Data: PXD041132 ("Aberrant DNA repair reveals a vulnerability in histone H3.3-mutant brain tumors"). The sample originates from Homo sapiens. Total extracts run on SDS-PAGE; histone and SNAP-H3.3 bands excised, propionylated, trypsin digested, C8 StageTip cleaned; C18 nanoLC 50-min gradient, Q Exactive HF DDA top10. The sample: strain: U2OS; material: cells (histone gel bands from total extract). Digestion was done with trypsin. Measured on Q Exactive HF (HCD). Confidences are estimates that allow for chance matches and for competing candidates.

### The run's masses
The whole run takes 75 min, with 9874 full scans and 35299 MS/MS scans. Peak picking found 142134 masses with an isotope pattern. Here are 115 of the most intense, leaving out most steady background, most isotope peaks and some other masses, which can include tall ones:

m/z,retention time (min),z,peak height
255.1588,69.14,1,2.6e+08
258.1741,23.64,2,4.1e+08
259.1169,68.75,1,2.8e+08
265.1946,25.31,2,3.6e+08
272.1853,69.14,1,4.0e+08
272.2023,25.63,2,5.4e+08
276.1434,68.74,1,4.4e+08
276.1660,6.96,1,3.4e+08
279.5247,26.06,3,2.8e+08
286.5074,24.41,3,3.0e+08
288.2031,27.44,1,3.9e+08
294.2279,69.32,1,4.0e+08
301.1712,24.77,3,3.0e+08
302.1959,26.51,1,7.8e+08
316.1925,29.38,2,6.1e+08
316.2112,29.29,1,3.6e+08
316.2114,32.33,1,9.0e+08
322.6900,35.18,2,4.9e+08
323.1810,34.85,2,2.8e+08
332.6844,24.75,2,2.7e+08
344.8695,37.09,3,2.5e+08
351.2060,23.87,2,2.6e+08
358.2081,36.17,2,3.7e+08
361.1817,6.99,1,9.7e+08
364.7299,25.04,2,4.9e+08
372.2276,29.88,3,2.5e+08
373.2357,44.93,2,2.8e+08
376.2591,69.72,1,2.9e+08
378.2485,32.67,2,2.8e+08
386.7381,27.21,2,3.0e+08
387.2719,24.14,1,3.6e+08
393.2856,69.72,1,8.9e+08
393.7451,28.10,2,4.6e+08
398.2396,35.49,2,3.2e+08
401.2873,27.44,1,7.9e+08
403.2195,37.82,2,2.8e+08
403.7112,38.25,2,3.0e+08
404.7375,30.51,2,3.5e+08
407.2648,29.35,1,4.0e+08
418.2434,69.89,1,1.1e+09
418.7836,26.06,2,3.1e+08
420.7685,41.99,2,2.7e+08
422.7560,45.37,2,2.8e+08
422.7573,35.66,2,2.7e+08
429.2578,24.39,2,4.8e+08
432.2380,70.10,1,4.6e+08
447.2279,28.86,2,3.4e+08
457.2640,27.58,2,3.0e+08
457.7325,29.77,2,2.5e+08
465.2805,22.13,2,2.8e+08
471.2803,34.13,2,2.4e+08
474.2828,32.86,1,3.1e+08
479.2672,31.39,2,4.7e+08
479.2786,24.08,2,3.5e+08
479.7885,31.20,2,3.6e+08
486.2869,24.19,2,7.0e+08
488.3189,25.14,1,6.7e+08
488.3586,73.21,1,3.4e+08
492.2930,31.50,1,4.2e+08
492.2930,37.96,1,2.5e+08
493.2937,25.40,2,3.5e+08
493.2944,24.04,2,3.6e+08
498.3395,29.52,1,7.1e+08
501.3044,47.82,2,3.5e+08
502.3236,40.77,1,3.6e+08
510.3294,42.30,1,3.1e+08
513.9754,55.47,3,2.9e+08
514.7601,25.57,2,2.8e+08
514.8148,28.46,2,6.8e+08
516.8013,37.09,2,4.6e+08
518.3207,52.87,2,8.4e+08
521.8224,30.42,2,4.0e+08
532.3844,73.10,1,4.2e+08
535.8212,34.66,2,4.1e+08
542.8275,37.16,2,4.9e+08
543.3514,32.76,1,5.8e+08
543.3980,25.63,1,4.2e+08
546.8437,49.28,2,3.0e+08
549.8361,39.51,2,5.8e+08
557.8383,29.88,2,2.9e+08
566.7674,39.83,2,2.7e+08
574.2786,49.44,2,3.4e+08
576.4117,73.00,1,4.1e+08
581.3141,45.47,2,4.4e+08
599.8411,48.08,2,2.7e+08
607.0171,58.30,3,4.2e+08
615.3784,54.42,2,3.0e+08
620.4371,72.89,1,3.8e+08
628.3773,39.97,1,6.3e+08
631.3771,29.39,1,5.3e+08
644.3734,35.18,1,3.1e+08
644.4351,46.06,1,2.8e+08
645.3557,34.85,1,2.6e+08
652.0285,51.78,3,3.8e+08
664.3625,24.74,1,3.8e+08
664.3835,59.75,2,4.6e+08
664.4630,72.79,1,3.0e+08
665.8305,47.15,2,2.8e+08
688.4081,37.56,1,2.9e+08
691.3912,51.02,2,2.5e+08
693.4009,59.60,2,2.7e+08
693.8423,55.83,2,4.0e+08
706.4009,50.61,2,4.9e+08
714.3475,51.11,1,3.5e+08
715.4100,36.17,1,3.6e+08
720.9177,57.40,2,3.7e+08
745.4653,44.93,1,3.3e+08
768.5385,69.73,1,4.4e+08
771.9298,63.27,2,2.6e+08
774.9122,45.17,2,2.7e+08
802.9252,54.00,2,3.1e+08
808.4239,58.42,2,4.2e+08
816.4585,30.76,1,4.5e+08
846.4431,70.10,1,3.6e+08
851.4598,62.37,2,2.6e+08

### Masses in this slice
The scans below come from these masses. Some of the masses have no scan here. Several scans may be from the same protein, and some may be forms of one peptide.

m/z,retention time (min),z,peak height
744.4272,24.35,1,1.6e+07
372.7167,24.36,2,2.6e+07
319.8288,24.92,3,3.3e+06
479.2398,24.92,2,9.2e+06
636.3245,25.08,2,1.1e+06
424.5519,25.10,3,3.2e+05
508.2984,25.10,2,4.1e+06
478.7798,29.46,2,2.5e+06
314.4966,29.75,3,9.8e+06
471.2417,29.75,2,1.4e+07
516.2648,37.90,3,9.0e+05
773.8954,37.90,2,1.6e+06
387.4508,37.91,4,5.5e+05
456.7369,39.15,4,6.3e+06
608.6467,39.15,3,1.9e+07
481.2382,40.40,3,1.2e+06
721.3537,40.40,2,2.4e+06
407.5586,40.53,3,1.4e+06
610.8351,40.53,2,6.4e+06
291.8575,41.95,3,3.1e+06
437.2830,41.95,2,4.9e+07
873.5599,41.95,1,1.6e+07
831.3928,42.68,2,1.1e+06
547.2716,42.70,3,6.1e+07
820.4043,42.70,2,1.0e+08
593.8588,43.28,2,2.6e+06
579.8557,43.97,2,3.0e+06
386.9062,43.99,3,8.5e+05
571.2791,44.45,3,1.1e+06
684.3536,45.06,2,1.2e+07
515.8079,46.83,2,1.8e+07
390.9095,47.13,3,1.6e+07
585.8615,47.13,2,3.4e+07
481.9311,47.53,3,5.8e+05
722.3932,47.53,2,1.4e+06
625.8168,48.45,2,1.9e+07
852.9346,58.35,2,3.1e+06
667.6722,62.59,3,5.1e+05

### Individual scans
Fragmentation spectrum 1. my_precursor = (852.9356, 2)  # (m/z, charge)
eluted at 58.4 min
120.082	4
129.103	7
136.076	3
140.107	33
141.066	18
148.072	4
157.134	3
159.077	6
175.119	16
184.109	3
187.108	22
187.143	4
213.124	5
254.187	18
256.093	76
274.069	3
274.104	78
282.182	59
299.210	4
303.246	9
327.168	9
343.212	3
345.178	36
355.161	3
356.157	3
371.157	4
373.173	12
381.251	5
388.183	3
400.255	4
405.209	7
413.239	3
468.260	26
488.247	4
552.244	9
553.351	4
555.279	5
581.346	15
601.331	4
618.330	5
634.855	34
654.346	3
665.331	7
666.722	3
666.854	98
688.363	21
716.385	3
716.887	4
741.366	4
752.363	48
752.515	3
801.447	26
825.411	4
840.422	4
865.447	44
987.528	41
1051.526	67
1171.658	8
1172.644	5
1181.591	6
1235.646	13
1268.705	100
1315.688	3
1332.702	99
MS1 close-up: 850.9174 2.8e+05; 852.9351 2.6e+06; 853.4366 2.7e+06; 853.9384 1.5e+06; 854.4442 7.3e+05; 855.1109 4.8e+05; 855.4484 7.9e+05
Top candidate: GTDVPK[+56.0262]WISIM[+15.9949]TER - 90%
From: Annexin A2 (ANXA2, P07355) (or a close relative)
Annotated peaks:
mz,ion
1268.71,y10-CH4SO
1332.70,y10
666.85,y10^2
274.10,b3
256.09,b3-H2O
1051.53,y8
282.18,int. PK[+56.0262]
752.36,y6
865.45,y7
987.53,y8-CH4SO
345.18,a4
634.86,y10-CH4SO^2
468.26,int. PK[+56.0262]W
801.45,y7-CH4SO
688.36,y6-CH4SO
141.07,b2-H2O
254.19,int. PK[+56.0262]-CO
175.12,y1
581.35,int. PK[+56.0262]WI
1235.65,y9
373.17,b4
552.24,y4
665.33,y5
405.21,y3
159.08,b2
618.33,y9^2
381.25,int. VPK[+56.0262]
840.42,b7
488.25,y4-CH4SO
716.89,y11^2 iso1
601.33,y5-CH4SO
716.39,y11^2
654.35,b6
355.16,b4-H2O
388.18,y3-NH3

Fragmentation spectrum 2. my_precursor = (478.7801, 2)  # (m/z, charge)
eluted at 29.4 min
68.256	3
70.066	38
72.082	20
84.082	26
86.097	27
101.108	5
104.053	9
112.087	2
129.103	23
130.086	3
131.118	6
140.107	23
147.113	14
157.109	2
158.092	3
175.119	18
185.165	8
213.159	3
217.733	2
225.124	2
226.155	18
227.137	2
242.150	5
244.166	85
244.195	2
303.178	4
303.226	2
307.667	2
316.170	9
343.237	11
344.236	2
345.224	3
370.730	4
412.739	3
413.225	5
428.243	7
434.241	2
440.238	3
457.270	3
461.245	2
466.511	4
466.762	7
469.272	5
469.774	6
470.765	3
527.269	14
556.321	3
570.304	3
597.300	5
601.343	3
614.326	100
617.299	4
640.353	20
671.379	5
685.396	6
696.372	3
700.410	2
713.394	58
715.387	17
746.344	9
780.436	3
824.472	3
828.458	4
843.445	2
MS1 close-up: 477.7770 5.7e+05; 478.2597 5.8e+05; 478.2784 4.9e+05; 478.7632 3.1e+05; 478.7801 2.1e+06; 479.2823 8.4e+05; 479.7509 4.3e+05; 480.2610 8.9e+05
Top candidate: RK[+56.0262]GTDVPK - 40%
From: Annexin A2 (ANXA2, P07355) (or a close relative), if the peptide is right
Annotated peaks:
mz,ion
614.33,b5
244.17,y2
713.39,b6
70.07,imm. P
84.08,imm. K-NH3
129.10,y1-H2O
72.08,imm. V
226.16,y2-H2O
147.11,y1
343.24,y3
685.40,a6
469.77,p-H2O^2
242.15,int. K[+56.0262]G
597.30,b5-NH3
101.11,imm. K
130.09,y1-NH3
696.37,b6-NH3
307.67,b5^2
112.09,imm. R-NH3
227.14,y2-NH3

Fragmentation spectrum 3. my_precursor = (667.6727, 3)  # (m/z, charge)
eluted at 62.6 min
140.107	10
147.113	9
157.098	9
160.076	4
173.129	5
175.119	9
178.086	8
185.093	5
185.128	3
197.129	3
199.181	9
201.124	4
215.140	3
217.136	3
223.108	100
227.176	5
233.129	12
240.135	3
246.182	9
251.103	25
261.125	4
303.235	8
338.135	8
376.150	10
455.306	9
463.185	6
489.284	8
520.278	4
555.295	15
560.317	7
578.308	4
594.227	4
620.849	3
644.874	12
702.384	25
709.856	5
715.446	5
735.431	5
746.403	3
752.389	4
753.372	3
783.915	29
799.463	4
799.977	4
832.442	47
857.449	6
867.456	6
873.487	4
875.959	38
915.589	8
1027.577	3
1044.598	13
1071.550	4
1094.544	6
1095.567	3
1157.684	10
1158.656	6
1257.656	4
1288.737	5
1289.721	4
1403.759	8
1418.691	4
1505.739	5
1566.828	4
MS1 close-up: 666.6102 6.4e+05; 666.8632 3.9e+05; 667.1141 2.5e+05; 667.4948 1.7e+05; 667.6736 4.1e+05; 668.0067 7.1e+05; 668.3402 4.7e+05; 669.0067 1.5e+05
Top candidate: SYSPYDMLESIRK[+56.0262]EVK - 85%
From: Annexin A2 (ANXA2, P07355) (or a close relative)
Annotated peaks:
mz,ion
223.11,a2
832.44,y13^2
875.96,y14^2
783.92,y12^2
702.38,y11^2
251.10,b2
555.30,y13^3
644.87,y10^2
233.13,int. PY-CO
1157.68,y9
376.15,int. PYD
246.18,y2
147.11,y1
157.10,int. SP-CO
338.14,b3
1403.76,y11
463.19,int. SPYD
185.09,int. SP
173.13,int. SI-CO
1288.74,y10
715.45,y5
1566.83,y12
201.12,int. SI
261.13,int. PY
1027.58,y8-NH3

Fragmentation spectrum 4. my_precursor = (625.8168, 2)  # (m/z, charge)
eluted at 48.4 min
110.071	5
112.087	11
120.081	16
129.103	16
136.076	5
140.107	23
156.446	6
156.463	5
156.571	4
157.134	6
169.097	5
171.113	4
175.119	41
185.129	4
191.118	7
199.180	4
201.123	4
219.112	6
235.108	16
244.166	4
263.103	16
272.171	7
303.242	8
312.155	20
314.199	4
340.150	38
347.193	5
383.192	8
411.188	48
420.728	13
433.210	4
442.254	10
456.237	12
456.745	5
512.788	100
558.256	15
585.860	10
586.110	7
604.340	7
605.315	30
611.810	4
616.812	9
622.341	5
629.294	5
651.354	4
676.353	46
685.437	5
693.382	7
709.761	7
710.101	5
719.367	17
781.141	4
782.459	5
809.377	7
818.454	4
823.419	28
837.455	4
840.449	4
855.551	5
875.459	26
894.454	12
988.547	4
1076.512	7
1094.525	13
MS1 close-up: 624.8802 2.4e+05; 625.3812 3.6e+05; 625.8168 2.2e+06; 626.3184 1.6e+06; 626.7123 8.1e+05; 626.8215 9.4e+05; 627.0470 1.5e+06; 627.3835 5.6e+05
Top candidate: [-17.0265]-QDIAFAYQRR - 99%
From: Annexin A2 (ANXA2, P07355)
Annotated peaks:
mz,ion
512.79,y8^2
411.19,b4
676.35,y5-NH3
175.12,y1
340.15,b3
605.32,y4-NH3
823.42,y6-NH3
312.16,a3
120.08,imm. F
235.11,int. AY
558.26,b5
420.73,y6^2
894.45,y7-NH3
112.09,imm. R-NH3
442.25,y3-NH3
616.81,p-H2O^2
383.19,a4
693.38,y5
1076.51,b9
191.12,int. AF-CO
157.13,int. IA-CO
219.11,int. AF
629.29,b6
347.19,y5^2
136.08,imm. Y
622.34,y4
185.13,int. IA
840.45,y6

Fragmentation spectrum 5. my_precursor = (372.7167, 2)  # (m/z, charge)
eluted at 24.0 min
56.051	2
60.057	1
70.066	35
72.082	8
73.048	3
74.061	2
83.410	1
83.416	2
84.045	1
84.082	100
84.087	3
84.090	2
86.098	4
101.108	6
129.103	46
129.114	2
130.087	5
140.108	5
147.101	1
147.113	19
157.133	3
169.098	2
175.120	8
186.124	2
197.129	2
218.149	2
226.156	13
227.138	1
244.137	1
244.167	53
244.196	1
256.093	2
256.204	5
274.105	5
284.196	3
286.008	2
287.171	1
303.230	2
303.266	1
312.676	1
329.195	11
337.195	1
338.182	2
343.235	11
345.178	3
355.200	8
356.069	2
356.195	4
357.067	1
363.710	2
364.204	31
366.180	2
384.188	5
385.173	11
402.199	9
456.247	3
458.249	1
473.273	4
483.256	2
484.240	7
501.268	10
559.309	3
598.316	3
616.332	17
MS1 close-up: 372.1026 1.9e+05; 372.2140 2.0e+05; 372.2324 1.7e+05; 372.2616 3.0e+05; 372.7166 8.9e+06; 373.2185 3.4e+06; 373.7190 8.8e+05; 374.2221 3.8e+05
Top candidate: KGTDVPK - 99%
From: Annexin A2 (ANXA2, P07355) (or a close relative)
Annotated peaks:
mz,ion
84.08,imm. K-NH3
244.17,y2
129.10,y1-H2O
70.07,imm. P
364.20,p-NH3^2
147.11,y1
616.33,y6
226.16,y2-H2O
385.17,b4-NH3
343.24,y3
501.27,b5
402.20,b4
72.08,imm. V
484.24,b5-NH3
101.11,a1
130.09,y1-NH3
274.11,int. GTD
384.19,b4-H2O
473.27,a5
598.32,b6
559.31,y5
363.71,p-H2O^2
256.09,int. GTD-H2O
197.13,int. VP
483.26,b5-H2O
169.10,b2-NH3
186.12,b2
74.06,imm. T
287.17,b3
227.14,y2-NH3

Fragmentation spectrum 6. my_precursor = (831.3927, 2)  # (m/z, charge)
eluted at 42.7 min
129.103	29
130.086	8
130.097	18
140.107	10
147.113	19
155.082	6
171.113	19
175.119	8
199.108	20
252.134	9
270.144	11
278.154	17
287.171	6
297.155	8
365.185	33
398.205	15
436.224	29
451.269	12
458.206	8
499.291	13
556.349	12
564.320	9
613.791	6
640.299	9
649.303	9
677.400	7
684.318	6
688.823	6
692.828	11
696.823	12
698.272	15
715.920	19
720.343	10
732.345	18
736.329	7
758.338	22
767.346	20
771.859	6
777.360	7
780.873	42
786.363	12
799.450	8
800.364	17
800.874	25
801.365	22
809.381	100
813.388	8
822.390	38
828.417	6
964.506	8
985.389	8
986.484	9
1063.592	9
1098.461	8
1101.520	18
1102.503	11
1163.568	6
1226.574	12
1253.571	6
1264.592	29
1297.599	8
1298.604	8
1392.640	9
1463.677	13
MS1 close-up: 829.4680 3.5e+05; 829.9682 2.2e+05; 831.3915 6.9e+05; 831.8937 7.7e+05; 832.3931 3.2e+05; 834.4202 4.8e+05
Top candidate: TPAQYDASELKASMK with a sodium ion in place of a proton (+21.982 Da); the site is not settled - 90%
From: Annexin A2 (ANXA2, P07355) (or a close relative)
Annotated peaks:
mz,ion
780.87,y14^2
822.39,p-H2O^2
365.19,y3
1264.59,y11
129.10,y1-H2O
436.22,y4
758.34,b14^2
199.11,b2
171.11,a2
147.11,y1
1101.52,y10
732.35,y13^2
278.15,y2
398.21,b4
1463.68,y13
1226.57,b11
696.82,y12^2
270.14,b3
692.83,b13^2
986.48,y9
564.32,y5
649.30,b12^2
252.13,b3-H2O
1392.64,y12
640.30,b12-H2O^2
1298.60,b12 iso1
1297.60,b12
1098.46,b10
297.16,int. PAQ
130.09,y1-NH3
985.39,b9
677.40,y6
771.86,y14-H2O^2
287.17,int. KAS
684.32,b13-NH3^2
828.42,y7
613.79,b11^2

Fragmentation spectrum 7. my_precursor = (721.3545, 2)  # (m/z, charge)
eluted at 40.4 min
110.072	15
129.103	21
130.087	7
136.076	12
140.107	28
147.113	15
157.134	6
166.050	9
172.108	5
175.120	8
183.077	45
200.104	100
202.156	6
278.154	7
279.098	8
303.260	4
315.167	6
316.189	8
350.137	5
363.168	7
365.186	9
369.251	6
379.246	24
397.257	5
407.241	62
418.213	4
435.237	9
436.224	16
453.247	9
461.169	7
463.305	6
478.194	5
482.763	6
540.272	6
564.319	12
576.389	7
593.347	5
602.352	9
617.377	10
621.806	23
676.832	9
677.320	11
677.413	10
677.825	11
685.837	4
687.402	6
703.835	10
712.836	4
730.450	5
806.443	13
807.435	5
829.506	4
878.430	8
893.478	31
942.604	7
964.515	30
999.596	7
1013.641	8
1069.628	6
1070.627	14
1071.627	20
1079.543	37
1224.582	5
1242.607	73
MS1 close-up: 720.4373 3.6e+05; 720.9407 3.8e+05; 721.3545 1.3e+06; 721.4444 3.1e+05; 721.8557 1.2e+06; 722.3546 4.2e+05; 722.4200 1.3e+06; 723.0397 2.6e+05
Compared with scan 6, this peptide measures about 220.08 Da lighter. Recurring here: that scan's y1, y2, y3, y4 and y5.
Top candidate: AQYDASELKASMK - 99%
From: Annexin A2 (ANXA2, P07355) (or a close relative)
Annotated peaks:
mz,ion
200.10,b2
1242.61,y11
183.08,b2-NH3
1079.54,y10
893.48,y8
964.52,y9
621.81,y11^2
129.10,y1-H2O
436.22,y4
147.11,y1
806.44,y7
564.32,y5
136.08,imm. Y
677.83,y12-NH3^2 iso1
677.32,y12-NH3^2
365.19,y3
676.83,y12-H2O^2
279.10,int. YD
461.17,b4-NH3
130.09,y1-NH3
363.17,b3
278.15,y2
482.76,y9^2
540.27,y10^2
172.11,a2
478.19,b4
350.14,int. YDA
685.84,y12^2
712.84,p-NH3^2
418.21,y4-H2O

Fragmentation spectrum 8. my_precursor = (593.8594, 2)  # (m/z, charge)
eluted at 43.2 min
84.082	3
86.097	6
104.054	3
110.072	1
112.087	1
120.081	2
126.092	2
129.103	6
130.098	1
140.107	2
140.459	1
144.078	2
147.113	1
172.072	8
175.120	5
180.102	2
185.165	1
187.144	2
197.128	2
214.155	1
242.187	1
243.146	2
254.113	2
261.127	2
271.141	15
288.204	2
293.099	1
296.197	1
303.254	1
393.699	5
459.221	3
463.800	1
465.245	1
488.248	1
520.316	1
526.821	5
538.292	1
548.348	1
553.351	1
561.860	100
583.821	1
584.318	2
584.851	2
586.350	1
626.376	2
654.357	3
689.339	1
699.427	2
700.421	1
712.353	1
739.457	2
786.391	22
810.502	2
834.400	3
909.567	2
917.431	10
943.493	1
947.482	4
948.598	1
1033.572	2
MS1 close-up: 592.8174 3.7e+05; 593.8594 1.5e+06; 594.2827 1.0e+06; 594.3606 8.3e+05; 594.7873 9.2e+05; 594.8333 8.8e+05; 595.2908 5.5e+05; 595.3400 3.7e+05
Top candidate: LM[+15.9949]VALAK[+56.0262]GRR - 30%
From: Annexin A2 (ANXA2, P07355) (or a close relative), if the peptide is right
Annotated peaks:
mz,ion
561.86,p-CH4SO^2
86.10,imm. L/I
175.12,y1
104.05,imm. M
909.57,y8-NH3
261.13,b2
626.38,y5-NH3
810.50,y7-NH3
197.13,b2-CH4SO
584.85,p-H2O^2
739.46,y6-NH3
112.09,imm. R-NH3
463.80,y8^2
296.20,b3-CH4SO
948.60,b9-CH4SO

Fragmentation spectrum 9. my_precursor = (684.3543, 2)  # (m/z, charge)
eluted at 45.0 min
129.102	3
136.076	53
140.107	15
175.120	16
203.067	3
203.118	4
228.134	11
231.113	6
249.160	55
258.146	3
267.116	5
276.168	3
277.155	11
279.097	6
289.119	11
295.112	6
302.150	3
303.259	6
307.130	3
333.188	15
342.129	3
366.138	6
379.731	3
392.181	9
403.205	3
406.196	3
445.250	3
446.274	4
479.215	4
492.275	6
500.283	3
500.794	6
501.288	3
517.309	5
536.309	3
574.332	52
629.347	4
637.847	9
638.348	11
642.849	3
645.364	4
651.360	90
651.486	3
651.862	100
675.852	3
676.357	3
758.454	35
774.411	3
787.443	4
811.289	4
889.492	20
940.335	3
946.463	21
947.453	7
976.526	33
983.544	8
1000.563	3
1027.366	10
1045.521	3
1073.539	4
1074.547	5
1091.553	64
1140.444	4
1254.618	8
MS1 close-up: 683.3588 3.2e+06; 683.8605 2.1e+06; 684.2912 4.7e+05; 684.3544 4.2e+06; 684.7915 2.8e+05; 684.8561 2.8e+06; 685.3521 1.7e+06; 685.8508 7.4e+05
Top candidate: LYDSMK[+56.0262]GK[+56.0262]GTR - 90%
From: Annexin A2 (ANXA2, P07355) (or a close relative)
Annotated peaks:
mz,ion
1091.55,y9
249.16,a2
136.08,imm. Y
574.33,y5
758.45,y6
976.53,y8
889.49,y7
175.12,y1
333.19,y3
277.16,b2
392.18,b3
1254.62,y10
279.10,int. YD
517.31,y4
1074.55,y9-H2O iso1
1073.54,y9-H2O
479.22,b4
445.25,y7^2
203.07,int. DS
276.17,y2
379.73,y6^2
500.28,y4-NH3
403.21,int. SMK[+56.0262]

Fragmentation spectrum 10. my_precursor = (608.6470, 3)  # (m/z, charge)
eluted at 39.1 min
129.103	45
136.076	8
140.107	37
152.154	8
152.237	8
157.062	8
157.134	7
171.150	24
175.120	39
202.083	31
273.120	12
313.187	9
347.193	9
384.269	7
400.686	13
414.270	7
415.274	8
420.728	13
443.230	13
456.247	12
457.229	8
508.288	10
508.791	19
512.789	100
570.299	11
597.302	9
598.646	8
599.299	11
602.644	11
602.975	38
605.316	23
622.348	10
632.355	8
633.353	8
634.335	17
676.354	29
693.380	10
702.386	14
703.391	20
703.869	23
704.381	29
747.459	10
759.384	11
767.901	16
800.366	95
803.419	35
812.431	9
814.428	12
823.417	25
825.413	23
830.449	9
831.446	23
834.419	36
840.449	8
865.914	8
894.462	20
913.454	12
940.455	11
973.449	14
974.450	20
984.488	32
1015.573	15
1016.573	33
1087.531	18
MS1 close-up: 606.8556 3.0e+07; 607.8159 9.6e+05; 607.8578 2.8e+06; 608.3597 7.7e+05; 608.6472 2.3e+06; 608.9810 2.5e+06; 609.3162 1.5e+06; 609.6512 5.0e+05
Against scan 4, the neutral mass is about 573.30 Da heavier. Shared peaks include scan 4's y1, y4, y5, y5^2, y6, y6^2 and y8^2. Moved by the same mass: scan 4's b3 to 913.45 (b8 here), b4 to 984.49 (b9 here).
Top candidate: SNAQRQDIAFAYQRR - 99%
From: Annexin A2 (ANXA2, P07355)
Annotated peaks:
mz,ion
512.79,y8^2
800.37,b7
175.12,y1
602.98,p-NH3^3
803.42,y13-NH3^2
984.49,b9
202.08,b2
676.35,y5-NH3
823.42,y6-NH3
605.32,y4-NH3
825.41,b14^2
703.87,y11-NH3^2
894.46,y7-NH3
634.34,y10^2
767.90,y12-NH3^2
420.73,y6^2
400.69,b7^2
273.12,b3
456.25,y7^2
913.45,b8
602.64,p-H2O^3
570.30,y9^2
622.35,y4
693.38,y5
347.19,y5^2
457.23,b8^2
840.45,y6
136.08,imm. Y

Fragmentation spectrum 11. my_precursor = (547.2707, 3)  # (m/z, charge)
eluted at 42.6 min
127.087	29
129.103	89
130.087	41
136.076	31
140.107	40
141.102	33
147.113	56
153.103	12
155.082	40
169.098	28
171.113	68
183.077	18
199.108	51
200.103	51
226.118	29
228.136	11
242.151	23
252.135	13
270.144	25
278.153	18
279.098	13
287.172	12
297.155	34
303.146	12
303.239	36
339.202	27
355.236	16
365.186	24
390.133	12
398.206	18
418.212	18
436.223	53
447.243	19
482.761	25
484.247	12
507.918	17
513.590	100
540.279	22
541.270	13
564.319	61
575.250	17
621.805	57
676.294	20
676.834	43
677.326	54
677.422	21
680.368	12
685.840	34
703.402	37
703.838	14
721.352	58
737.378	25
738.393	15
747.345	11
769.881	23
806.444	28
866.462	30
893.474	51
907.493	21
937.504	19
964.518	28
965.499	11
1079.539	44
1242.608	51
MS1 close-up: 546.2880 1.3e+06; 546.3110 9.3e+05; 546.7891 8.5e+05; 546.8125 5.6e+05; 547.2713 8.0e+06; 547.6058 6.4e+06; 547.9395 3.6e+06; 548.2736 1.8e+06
Relative to scan 6, this peptide measures about 21.98 Da lighter. Shared peaks include scan 6's b2, b3, b4, y1, y2, y3, y4 and y5. Shifted by that mass, divided by the ion's charge: that scan's y7 to 806.44, y9 to 964.52, y10 to 1079.54, y11 to 1242.61, y12^2 to 685.84.
Top candidate: TPAQYDASELKASMK - 99%
From: Annexin A2 (ANXA2, P07355) (or a close relative)
Annotated peaks:
mz,ion
513.59,y14^3
129.10,y1-H2O
171.11,a2
564.32,y5
721.35,y13^2
621.81,y11^2
147.11,y1
677.33,y12-NH3^2
436.22,y4
200.10,int. AQ
893.47,y8
199.11,b2
1242.61,y11
1079.54,y10
676.83,y12-H2O^2
130.09,y1-NH3
685.84,y12^2
297.16,int. PAQ
141.10,int. PA-CO
136.08,imm. Y
964.52,y9
806.44,y7
169.10,int. PA
339.20,y6^2
482.76,y9^2
270.14,b3
365.19,y3
769.88,y14^2
242.15,a3
540.28,y10^2
676.29,b6
447.24,y8^2
398.21,b4
278.15,y2
418.21,y4-H2O
575.25,int. PAQYD
279.10,int. YD
541.27,p-H2O^3
252.14,b3-H2O
287.17,int. KAS
747.35,b7

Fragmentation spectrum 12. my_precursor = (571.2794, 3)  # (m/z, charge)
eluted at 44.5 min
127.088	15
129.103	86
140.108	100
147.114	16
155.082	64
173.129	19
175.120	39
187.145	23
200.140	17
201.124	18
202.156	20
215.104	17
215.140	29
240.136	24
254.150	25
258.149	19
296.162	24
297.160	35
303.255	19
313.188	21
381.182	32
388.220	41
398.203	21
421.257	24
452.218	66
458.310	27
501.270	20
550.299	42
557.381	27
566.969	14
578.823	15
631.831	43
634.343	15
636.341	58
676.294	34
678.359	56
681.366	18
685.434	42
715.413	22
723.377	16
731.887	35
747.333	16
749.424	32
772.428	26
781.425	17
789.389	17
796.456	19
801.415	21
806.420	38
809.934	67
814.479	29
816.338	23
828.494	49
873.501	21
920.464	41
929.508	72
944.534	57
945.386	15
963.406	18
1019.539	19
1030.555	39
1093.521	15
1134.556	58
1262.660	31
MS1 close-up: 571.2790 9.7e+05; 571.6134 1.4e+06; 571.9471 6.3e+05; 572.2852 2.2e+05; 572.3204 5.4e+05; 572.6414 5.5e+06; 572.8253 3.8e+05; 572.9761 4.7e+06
Against scan 11, this peptide measures about 72.03 Da heavier. Shared peaks include scan 11's b4, b6, b7 and y1. Moved by the same mass: scan 11's y5 to 636.34.
Top candidate: TPAQYDASELK[+56.0262]ASM[+15.9949]K - 90%
From: Annexin A2 (ANXA2, P07355) (or a close relative)
Annotated peaks:
mz,ion
129.10,y1-H2O
452.22,y4
636.34,y5
388.22,y4-CH4SO
676.29,b6
381.18,y3
749.42,y6
398.20,b4
963.41,b9
147.11,y1
747.33,b7
945.39,b9-H2O

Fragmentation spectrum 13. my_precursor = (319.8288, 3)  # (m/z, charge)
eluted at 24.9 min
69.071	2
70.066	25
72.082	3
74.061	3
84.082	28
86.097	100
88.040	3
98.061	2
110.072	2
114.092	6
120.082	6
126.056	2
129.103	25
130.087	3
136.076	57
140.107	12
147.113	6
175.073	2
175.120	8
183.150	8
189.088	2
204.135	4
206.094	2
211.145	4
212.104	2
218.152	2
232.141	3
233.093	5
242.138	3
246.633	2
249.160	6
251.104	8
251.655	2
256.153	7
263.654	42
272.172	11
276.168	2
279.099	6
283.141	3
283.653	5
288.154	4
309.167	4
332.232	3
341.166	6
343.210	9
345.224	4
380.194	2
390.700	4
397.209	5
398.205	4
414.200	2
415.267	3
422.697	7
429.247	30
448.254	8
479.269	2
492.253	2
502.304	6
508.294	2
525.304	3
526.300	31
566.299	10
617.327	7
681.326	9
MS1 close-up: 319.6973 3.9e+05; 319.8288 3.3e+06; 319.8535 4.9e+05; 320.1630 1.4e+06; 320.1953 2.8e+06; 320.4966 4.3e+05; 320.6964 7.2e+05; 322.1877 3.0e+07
Compared with scan 9, this peptide measures about 410.23 Da lighter. Shifted by that mass: scan 9's y7 to 479.27 (y4 here), y8 to 566.30 (y5 here), y9 to 681.33 (y6 here).
Top candidate: LYDSM[+15.9949]KGK - 99%
From: Annexin A2 (ANXA2, P07355) (or a close relative)
Annotated peaks:
mz,ion
86.10,imm. L/I
136.08,imm. Y
84.08,imm. K-NH3
129.10,y1-H2O
566.30,y5
681.33,y6
422.70,y7^2
617.33,y6-CH4SO
341.17,y6^2
502.30,y5-CH4SO
147.11,y1
249.16,a2
283.65,y5^2
390.70,y7-CH4SO^2
309.17,y6-CH4SO^2
204.14,y2
130.09,y1-NH3
88.04,imm. D
74.06,y1^2
332.23,y3
415.27,y4-CH4SO
251.66,y5-CH4SO^2
479.27,y4

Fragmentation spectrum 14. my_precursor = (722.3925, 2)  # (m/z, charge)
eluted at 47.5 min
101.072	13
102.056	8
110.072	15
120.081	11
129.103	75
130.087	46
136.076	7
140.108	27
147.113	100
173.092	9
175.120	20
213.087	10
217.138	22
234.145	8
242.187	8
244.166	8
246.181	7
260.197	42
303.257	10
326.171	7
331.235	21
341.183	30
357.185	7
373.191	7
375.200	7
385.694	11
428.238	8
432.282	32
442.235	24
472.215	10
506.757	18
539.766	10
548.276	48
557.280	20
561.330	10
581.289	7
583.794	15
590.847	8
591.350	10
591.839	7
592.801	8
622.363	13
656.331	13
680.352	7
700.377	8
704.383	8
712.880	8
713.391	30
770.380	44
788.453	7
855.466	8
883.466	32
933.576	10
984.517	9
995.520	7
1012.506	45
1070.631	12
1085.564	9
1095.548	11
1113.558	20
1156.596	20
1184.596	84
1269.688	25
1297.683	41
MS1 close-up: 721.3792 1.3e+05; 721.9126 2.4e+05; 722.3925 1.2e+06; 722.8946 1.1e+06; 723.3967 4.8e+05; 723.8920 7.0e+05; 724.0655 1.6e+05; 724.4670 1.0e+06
Top candidate: AERDALNIETAIK - 99%
From: Annexin A2 (ANXA2, P07355) (or a close relative)
Annotated peaks:
mz,ion
147.11,y1
1184.60,b11
129.10,y1-H2O
548.28,b10-H2O^2
130.09,y1-NH3
1012.51,b9
770.38,b7
260.20,y2
1297.68,b12
883.47,b8
432.28,y4
713.39,p-H2O^2
1269.69,a12
442.24,b8^2
331.24,y3
1156.60,a11
557.28,b10^2
1113.56,b10
506.76,b9^2
583.79,b11-H2O^2
656.33,b6
385.69,b7^2
1095.55,b10-H2O
472.22,b4
561.33,y5
984.52,a9
1085.56,a10
173.09,a2
592.80,b11^2
855.47,a8
242.19,y2-H2O
102.06,imm. E
788.45,y7
357.19,b3

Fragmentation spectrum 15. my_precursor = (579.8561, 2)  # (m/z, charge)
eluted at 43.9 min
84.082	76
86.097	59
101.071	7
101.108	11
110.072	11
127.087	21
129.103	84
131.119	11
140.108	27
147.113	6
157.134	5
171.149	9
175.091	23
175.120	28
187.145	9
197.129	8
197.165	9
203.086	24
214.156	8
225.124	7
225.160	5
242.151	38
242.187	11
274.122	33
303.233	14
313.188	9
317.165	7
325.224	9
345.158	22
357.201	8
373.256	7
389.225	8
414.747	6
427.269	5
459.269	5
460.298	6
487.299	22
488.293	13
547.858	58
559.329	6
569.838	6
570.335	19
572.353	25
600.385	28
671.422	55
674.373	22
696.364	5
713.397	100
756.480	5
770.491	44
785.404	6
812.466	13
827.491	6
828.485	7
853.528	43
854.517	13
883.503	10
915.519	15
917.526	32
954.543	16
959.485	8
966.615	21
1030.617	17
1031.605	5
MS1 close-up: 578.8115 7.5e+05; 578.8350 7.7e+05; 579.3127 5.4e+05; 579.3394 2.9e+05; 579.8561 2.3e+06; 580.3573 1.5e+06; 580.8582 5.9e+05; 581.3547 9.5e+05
Top candidate: KLM[+15.9949]VALAK[+56.0262]GR - 90%
From: Annexin A2 (ANXA2, P07355) (or a close relative)
Annotated peaks:
mz,ion
84.08,imm. K-NH3
86.10,imm. L/I
547.86,p-CH4SO^2
671.42,y6
770.49,y7
853.53,y8-CH4SO
917.53,y8
600.39,y5
175.12,y1
487.30,y4
966.62,y9-CH4SO
1030.62,y9
488.29,b4
101.11,a1
242.19,b2
313.19,int. AK[+56.0262]G
325.22,b3-CH4SO
389.23,b3
460.30,a4
559.33,b5
459.27,y8^2
225.16,b2-NH3
427.27,y8-CH4SO^2

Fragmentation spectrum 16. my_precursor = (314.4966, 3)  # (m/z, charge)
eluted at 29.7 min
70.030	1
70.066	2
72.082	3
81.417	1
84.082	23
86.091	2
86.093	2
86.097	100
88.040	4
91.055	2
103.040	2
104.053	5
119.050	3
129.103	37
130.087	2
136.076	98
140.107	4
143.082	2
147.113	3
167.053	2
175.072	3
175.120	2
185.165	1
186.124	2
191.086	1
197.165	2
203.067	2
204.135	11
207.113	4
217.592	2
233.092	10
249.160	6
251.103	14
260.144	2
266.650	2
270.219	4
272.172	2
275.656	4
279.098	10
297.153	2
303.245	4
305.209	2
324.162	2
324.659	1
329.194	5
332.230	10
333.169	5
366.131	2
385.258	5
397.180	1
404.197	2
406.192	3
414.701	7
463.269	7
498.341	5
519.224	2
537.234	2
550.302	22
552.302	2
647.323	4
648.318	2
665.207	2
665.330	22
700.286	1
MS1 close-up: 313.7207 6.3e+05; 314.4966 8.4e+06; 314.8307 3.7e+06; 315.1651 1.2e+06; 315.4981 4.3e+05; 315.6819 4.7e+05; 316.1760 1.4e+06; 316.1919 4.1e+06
Relative to scan 13, this peptide measures about 16.00 Da lighter. Recurring here: that scan's y1, y2 and y3. Shifted by that mass, divided by the ion's charge: that scan's y4 to 463.27, y5 to 550.30, y5^2 to 275.66, y6 to 665.33, y6^2 to 333.17.
Top candidate: LYDSMKGK - 99%
From: Annexin A2 (ANXA2, P07355) (or a close relative)
Annotated peaks:
mz,ion
86.10,imm. L/I
136.08,imm. Y
129.10,y1-H2O
84.08,imm. K-NH3
665.33,y6
550.30,y5
251.10,int. YD-CO
204.14,y2
279.10,int. YD
332.23,y3
414.70,y7^2
463.27,y4
249.16,a2
333.17,y6^2
104.05,imm. M
88.04,imm. D
275.66,y5^2
647.32,y6-H2O
175.07,int. DS-CO
147.11,y1
260.14,int. MK
203.07,int. DS
366.13,int. YDS
130.09,y1-NH3
404.20,int. SMKG
324.16,y6-H2O^2
266.65,y5-H2O^2
186.12,y2-H2O
324.66,y6-NH3^2

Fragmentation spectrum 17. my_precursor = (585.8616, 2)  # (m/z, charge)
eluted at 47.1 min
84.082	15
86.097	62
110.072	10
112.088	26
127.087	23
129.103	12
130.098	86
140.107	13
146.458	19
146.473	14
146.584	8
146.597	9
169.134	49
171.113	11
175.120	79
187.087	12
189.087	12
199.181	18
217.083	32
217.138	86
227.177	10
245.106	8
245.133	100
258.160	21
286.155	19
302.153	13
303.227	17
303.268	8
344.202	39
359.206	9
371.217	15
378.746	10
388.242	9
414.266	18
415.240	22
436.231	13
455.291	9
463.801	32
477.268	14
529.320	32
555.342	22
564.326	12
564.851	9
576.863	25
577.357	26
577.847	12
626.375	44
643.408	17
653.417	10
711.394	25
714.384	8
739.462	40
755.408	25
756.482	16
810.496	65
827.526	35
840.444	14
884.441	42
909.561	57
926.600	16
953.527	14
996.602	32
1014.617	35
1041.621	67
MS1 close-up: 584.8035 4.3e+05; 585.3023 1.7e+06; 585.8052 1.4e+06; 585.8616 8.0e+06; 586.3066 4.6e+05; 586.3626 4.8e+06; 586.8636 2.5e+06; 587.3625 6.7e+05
Top candidate: LMVALAK[+56.0262]GRR - 90%
From: Annexin A2 (ANXA2, P07355) (or a close relative)
Annotated peaks:
mz,ion
245.13,b2
217.14,a2
175.12,y1
810.50,y7-NH3
86.10,imm. L/I
909.56,y8-NH3
626.38,y5-NH3
739.46,y6-NH3
344.20,b3
827.53,y7
529.32,y9^2
996.60,b9
463.80,y8^2
577.36,p-NH3^2
112.09,imm. R-NH3
576.86,p-H2O^2
415.24,b4
555.34,y4-NH3
414.27,y7^2
643.41,y5
756.48,y6
926.60,y8
371.22,y3-NH3
302.15,int. MVA
171.11,int. VA
378.75,y6^2
455.29,y8-NH3^2
388.24,y3

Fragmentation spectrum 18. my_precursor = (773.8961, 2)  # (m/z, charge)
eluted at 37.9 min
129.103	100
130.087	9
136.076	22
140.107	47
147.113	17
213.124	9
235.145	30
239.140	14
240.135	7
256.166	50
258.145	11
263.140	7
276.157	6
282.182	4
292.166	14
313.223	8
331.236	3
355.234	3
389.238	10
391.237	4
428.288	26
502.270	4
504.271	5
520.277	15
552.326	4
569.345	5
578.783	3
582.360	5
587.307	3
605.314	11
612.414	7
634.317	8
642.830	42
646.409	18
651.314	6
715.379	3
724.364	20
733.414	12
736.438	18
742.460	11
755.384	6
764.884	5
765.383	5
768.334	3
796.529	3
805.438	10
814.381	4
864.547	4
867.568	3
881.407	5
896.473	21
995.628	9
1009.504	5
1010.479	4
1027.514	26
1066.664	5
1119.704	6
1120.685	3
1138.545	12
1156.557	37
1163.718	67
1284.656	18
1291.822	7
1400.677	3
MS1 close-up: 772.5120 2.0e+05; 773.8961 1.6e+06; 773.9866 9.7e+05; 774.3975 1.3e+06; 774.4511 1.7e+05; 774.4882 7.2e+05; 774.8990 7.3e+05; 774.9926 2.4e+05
Top candidate: VYKEMYKTDLEK - 99%
From: Annexin A2 (ANXA2, P07355) (or a close relative)
Annotated peaks:
mz,ion
129.10,y1-H2O
642.83,y10^2
1156.56,y9
235.15,a2
1027.51,y8
136.08,imm. Y
896.47,y7
724.36,y11^2
1284.66,y10
147.11,y1
520.28,b4
292.17,int. YK
1138.55,y9-H2O
733.41,y6
258.15,y2-H2O
605.31,y5
389.24,y3
130.09,y1-NH3
634.32,y10-NH3^2
263.14,b2
276.16,y2
651.31,b5
765.38,p-NH3^2
1009.50,y8-H2O
504.27,y4
764.88,p-H2O^2
502.27,b4-H2O
1010.48,y8-NH3
814.38,b6
391.24,b3
587.31,y5-H2O
578.78,y9^2
1400.68,b11

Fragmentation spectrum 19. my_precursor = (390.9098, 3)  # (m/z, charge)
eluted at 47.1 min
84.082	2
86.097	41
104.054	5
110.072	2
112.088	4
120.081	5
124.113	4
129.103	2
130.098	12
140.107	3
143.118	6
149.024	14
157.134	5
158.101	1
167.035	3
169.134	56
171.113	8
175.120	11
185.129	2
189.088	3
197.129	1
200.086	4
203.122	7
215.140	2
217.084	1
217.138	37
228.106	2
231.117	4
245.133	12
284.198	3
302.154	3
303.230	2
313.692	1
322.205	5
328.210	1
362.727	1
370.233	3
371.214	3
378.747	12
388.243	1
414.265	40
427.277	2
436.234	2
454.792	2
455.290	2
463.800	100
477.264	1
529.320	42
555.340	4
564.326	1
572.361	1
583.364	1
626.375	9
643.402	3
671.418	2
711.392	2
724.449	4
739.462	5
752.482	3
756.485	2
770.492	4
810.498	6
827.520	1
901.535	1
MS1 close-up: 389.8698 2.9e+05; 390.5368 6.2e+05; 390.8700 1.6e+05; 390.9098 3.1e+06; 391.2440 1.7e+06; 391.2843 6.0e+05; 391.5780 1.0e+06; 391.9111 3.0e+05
The same neutral mass as scan 17, in a different charge state and at about the same time. Recurring here: scan 17's y3, y5, y6, y6^2, y7, y7^2, y8^2 and y9^2.
Top candidate: LMVALAK[+56.0262]GRR - 90%
From: Annexin A2 (ANXA2, P07355) (or a close relative)
Annotated peaks:
mz,ion
463.80,y8^2
529.32,y9^2
86.10,imm. L/I
414.27,y7^2
217.14,a2
378.75,y6^2
245.13,b2
175.12,y1
626.38,y5-NH3
171.11,int. VA
203.12,int. MV-CO
143.12,int. VA-CO
810.50,y7-NH3
739.46,y6-NH3
157.13,int. AL-CO
104.05,imm. M
322.21,y5^2
555.34,y4-NH3
112.09,imm. R-NH3
231.12,int. MV
370.23,y6-NH3^2
371.21,y3-NH3
643.40,y5
284.20,int. VAL
302.15,int. MVA
455.29,y8-NH3^2
185.13,int. AL
756.49,y6
388.24,y3
827.52,y7
313.69,y5-NH3^2
572.36,y4

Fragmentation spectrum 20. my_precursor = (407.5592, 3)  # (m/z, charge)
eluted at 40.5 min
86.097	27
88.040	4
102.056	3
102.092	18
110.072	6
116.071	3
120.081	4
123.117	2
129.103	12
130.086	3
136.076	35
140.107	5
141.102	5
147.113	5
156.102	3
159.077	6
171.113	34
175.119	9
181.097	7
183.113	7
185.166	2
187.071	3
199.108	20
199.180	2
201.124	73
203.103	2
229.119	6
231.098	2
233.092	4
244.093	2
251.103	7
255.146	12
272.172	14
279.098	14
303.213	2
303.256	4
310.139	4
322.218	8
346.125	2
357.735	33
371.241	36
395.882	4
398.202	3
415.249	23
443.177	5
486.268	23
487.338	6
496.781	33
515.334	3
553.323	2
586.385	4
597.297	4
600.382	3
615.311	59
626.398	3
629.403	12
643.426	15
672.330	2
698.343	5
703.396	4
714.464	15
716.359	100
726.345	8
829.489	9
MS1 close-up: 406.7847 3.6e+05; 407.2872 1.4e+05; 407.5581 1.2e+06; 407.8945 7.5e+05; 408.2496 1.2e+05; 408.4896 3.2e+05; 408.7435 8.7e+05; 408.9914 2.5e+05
Top candidate: DLYDAGVK[+56.0262]RK - 90%
From: Annexin A2 (ANXA2, P07355) (or a close relative)
Annotated peaks:
mz,ion
201.12,a2
136.08,imm. Y
357.74,y6^2
496.78,y8^2
86.10,imm. L/I
415.25,y7^2
643.43,y5
714.46,y6
129.10,y1-H2O
829.49,y7
322.22,y5^2
229.12,b2
487.34,y3
147.11,y1
88.04,a1
130.09,y1-NH3
626.40,y5-NH3
553.32,y9^2
303.21,y2
244.09,int. DAG

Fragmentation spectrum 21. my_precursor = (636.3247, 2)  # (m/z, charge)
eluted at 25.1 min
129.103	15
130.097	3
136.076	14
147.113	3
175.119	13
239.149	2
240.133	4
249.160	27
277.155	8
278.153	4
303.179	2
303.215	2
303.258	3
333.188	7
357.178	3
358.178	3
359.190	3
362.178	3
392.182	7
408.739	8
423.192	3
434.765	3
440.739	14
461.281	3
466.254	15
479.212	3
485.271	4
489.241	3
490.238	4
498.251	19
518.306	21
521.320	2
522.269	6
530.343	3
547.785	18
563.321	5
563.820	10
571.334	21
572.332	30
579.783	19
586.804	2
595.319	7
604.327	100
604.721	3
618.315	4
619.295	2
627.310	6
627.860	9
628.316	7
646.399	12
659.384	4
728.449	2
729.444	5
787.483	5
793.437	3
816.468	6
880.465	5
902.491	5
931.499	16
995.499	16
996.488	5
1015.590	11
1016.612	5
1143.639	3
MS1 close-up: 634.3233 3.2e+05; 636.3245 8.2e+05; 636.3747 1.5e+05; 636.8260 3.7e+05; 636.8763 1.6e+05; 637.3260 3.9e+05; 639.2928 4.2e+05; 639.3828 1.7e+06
Relative to scan 13, this peptide measures about 314.17 Da heavier. Moved by the same mass: that scan's y1 to 461.28 (y4 here), y2 to 518.31 (y5 here), y3 to 646.40 (y6 here), y4 to 793.44 (y7 here), y5 to 880.47 (y8 here).
Top candidate: LYDSM[+15.9949]KGKGTR - 99%
From: Annexin A2 (ANXA2, P07355) (or a close relative)
Annotated peaks:
mz,ion
604.33,p-CH4SO^2
249.16,a2
518.31,y5
579.78,y10^2
498.25,y9^2
547.79,y10-CH4SO^2
931.50,y9-CH4SO
995.50,y9
466.25,y9-CH4SO^2
440.74,y8^2
136.08,imm. Y
175.12,y1
646.40,y6
408.74,y8-CH4SO^2
277.16,b2
333.19,y3
392.18,b3
816.47,y8-CH4SO
880.47,y8
996.49,b9
490.24,b9-NH3^2
461.28,y4
489.24,y9-H2O^2
793.44,y7
479.21,b4

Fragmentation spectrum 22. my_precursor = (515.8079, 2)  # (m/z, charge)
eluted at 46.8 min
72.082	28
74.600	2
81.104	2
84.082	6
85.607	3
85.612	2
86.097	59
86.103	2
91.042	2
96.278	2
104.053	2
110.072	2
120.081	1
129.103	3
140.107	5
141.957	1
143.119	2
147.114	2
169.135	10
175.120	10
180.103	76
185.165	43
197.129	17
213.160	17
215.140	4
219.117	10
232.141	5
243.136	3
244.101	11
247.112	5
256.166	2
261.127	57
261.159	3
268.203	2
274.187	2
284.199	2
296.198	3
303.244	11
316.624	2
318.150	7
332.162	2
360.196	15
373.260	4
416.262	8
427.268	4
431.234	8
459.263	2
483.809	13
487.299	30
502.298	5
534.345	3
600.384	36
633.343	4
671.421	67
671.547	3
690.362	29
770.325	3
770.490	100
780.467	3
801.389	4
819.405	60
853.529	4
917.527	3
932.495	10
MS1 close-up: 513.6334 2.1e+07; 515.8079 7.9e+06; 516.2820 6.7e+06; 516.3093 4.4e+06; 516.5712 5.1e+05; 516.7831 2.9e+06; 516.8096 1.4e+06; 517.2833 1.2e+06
Compared with scan 15, this peptide measures about 128.10 Da lighter. Recurring here: that scan's y1, y4, y5, y6, y7, y8 and y8^2. Moved by the same mass: scan 15's b3 to 261.13 (b2 here), b4 to 360.20 (b3 here), b5 to 431.23 (b4 here).
Top candidate: LM[+15.9949]VALAK[+56.0262]GR - 90%
From: Annexin A2 (ANXA2, P07355) (or a close relative)
Annotated peaks:
mz,ion
770.49,y7
671.42,y6
86.10,imm. L/I
261.13,b2
600.38,y5
487.30,y4
72.08,imm. V
197.13,b2-CH4SO
360.20,b3
483.81,p-CH4SO^2
219.12,int. M[+15.9949]V-CO
175.12,y1
416.26,y3
431.23,b4
318.15,int. M[+15.9949]VA
232.14,y2
247.11,int. M[+15.9949]V
853.53,y8-CH4SO
427.27,y8-CH4SO^2
296.20,b3-CH4SO
917.53,y8
104.05,imm. M
459.26,y8^2
284.20,int. VAL
256.17,int. AK[+56.0262]

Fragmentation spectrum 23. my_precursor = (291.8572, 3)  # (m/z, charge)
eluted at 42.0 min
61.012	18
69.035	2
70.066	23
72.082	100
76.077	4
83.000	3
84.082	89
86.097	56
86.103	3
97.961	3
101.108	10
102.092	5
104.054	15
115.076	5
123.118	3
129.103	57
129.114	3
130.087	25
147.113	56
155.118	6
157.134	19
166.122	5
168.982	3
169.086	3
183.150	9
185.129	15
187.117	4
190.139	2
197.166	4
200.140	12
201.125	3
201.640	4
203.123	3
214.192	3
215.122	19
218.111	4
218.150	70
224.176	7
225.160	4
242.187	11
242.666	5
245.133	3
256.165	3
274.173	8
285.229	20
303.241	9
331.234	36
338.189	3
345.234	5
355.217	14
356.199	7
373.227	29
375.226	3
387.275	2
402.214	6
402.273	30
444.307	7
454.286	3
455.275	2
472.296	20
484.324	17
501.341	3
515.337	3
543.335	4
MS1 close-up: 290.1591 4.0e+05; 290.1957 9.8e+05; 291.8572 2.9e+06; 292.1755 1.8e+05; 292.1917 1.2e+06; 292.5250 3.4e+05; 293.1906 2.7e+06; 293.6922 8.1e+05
Top candidate: KLMVALAK - 99%
From: Annexin A2 (ANXA2, P07355) (or a close relative)
Annotated peaks:
mz,ion
72.08,imm. V
84.08,imm. K-NH3
218.15,y2
129.10,y1-H2O
86.10,imm. L/I
147.11,y1
331.23,y3
402.27,y4
373.23,b3
130.09,y1-NH3
472.30,b4
157.13,int. AL-CO
104.05,imm. M
185.13,int. AL
355.22,b3-H2O
200.14,y2-H2O
242.19,b2
101.11,a1
224.18,b2-H2O
356.20,b3-NH3
166.12,y3^2
345.23,a3
543.34,b5
225.16,b2-NH3
187.12,b3^2
201.64,y4^2
201.13,y2-NH3
245.13,int. LM
501.34,y5
454.29,b4-H2O
256.17,int. ALA
214.19,a2
515.34,a5
455.28,b4-NH3

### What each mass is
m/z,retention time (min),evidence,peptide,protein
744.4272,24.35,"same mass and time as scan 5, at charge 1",KGTDVPK,ANXA2 (or a close relative)
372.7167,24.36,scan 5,KGTDVPK,ANXA2 (or a close relative)
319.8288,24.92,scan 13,LYDSM[+15.9949]KGK,ANXA2 (or a close relative)
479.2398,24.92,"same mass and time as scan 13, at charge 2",LYDSM[+15.9949]KGK,ANXA2 (or a close relative)
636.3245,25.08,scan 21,LYDSM[+15.9949]KGKGTR,ANXA2 (or a close relative)
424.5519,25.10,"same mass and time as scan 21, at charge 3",LYDSM[+15.9949]KGKGTR,ANXA2 (or a close relative)
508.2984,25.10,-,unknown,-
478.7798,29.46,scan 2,RK[+56.0262]GTDVPK (only a guess),"ANXA2 (or a close relative), if the peptide is right"
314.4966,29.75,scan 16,LYDSMKGK,ANXA2 (or a close relative)
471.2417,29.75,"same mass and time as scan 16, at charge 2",LYDSMKGK,ANXA2 (or a close relative)
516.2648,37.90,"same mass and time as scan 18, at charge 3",VYKEMYKTDLEK,ANXA2 (or a close relative)
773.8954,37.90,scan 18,VYKEMYKTDLEK,ANXA2 (or a close relative)
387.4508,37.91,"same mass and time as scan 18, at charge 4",VYKEMYKTDLEK,ANXA2 (or a close relative)
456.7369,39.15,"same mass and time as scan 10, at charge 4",SNAQRQDIAFAYQRR,ANXA2
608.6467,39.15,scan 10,SNAQRQDIAFAYQRR,ANXA2
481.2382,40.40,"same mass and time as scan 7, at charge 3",AQYDASELKASMK,ANXA2 (or a close relative)
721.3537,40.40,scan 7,AQYDASELKASMK,ANXA2 (or a close relative)
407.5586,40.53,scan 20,DLYDAGVK[+56.0262]RK,ANXA2 (or a close relative)
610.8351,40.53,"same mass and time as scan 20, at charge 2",DLYDAGVK[+56.0262]RK,ANXA2 (or a close relative)
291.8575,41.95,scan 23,KLMVALAK,ANXA2 (or a close relative)
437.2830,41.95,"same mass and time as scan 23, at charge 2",KLMVALAK,ANXA2 (or a close relative)
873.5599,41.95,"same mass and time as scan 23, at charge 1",KLMVALAK,ANXA2 (or a close relative)
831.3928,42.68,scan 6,"TPAQYDASELKASMK plus a sodium ion in place of a proton (+21.982 Da), site not determined",ANXA2 (or a close relative)
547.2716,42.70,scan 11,TPAQYDASELKASMK,ANXA2 (or a close relative)
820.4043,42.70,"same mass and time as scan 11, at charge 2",TPAQYDASELKASMK,ANXA2 (or a close relative)
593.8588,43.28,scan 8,LM[+15.9949]VALAK[+56.0262]GRR (only a guess),"ANXA2 (or a close relative), if the peptide is right"
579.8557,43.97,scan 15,KLM[+15.9949]VALAK[+56.0262]GR,ANXA2 (or a close relative)
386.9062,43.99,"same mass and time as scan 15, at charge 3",KLM[+15.9949]VALAK[+56.0262]GR,ANXA2 (or a close relative)
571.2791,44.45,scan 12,TPAQYDASELK[+56.0262]ASM[+15.9949]K,ANXA2 (or a close relative)
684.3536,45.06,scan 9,LYDSMK[+56.0262]GK[+56.0262]GTR,ANXA2 (or a close relative)
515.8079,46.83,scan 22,LM[+15.9949]VALAK[+56.0262]GR,ANXA2 (or a close relative)
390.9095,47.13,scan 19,LMVALAK[+56.0262]GRR,ANXA2 (or a close relative)
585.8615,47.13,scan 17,LMVALAK[+56.0262]GRR,ANXA2 (or a close relative)
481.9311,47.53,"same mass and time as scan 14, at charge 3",AERDALNIETAIK,ANXA2 (or a close relative)
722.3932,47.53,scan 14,AERDALNIETAIK,ANXA2 (or a close relative)
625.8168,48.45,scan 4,[-17.0265]-QDIAFAYQRR,ANXA2
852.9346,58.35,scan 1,GTDVPK[+56.0262]WISIM[+15.9949]TER,ANXA2 (or a close relative)
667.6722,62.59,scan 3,SYSPYDMLESIRK[+56.0262]EVK,ANXA2 (or a close relative)

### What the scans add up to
- Scans 1, 3, 4, 5, 6, 7, 9, 10, 11, 12, 13, 14, 15, 16, 17, 18, 19, 20, 21, 22 and 23: 16 peptides of Annexin A2 (ANXA2, P07355). These scans cover residues 35-47, 64-78, 105-119, 146-157, 169-179, 197-220, 234-249 and 274-284 of its 339 residues. 14 of the peptides could also come from a close relative. Scans 2 and 8 may belong here too.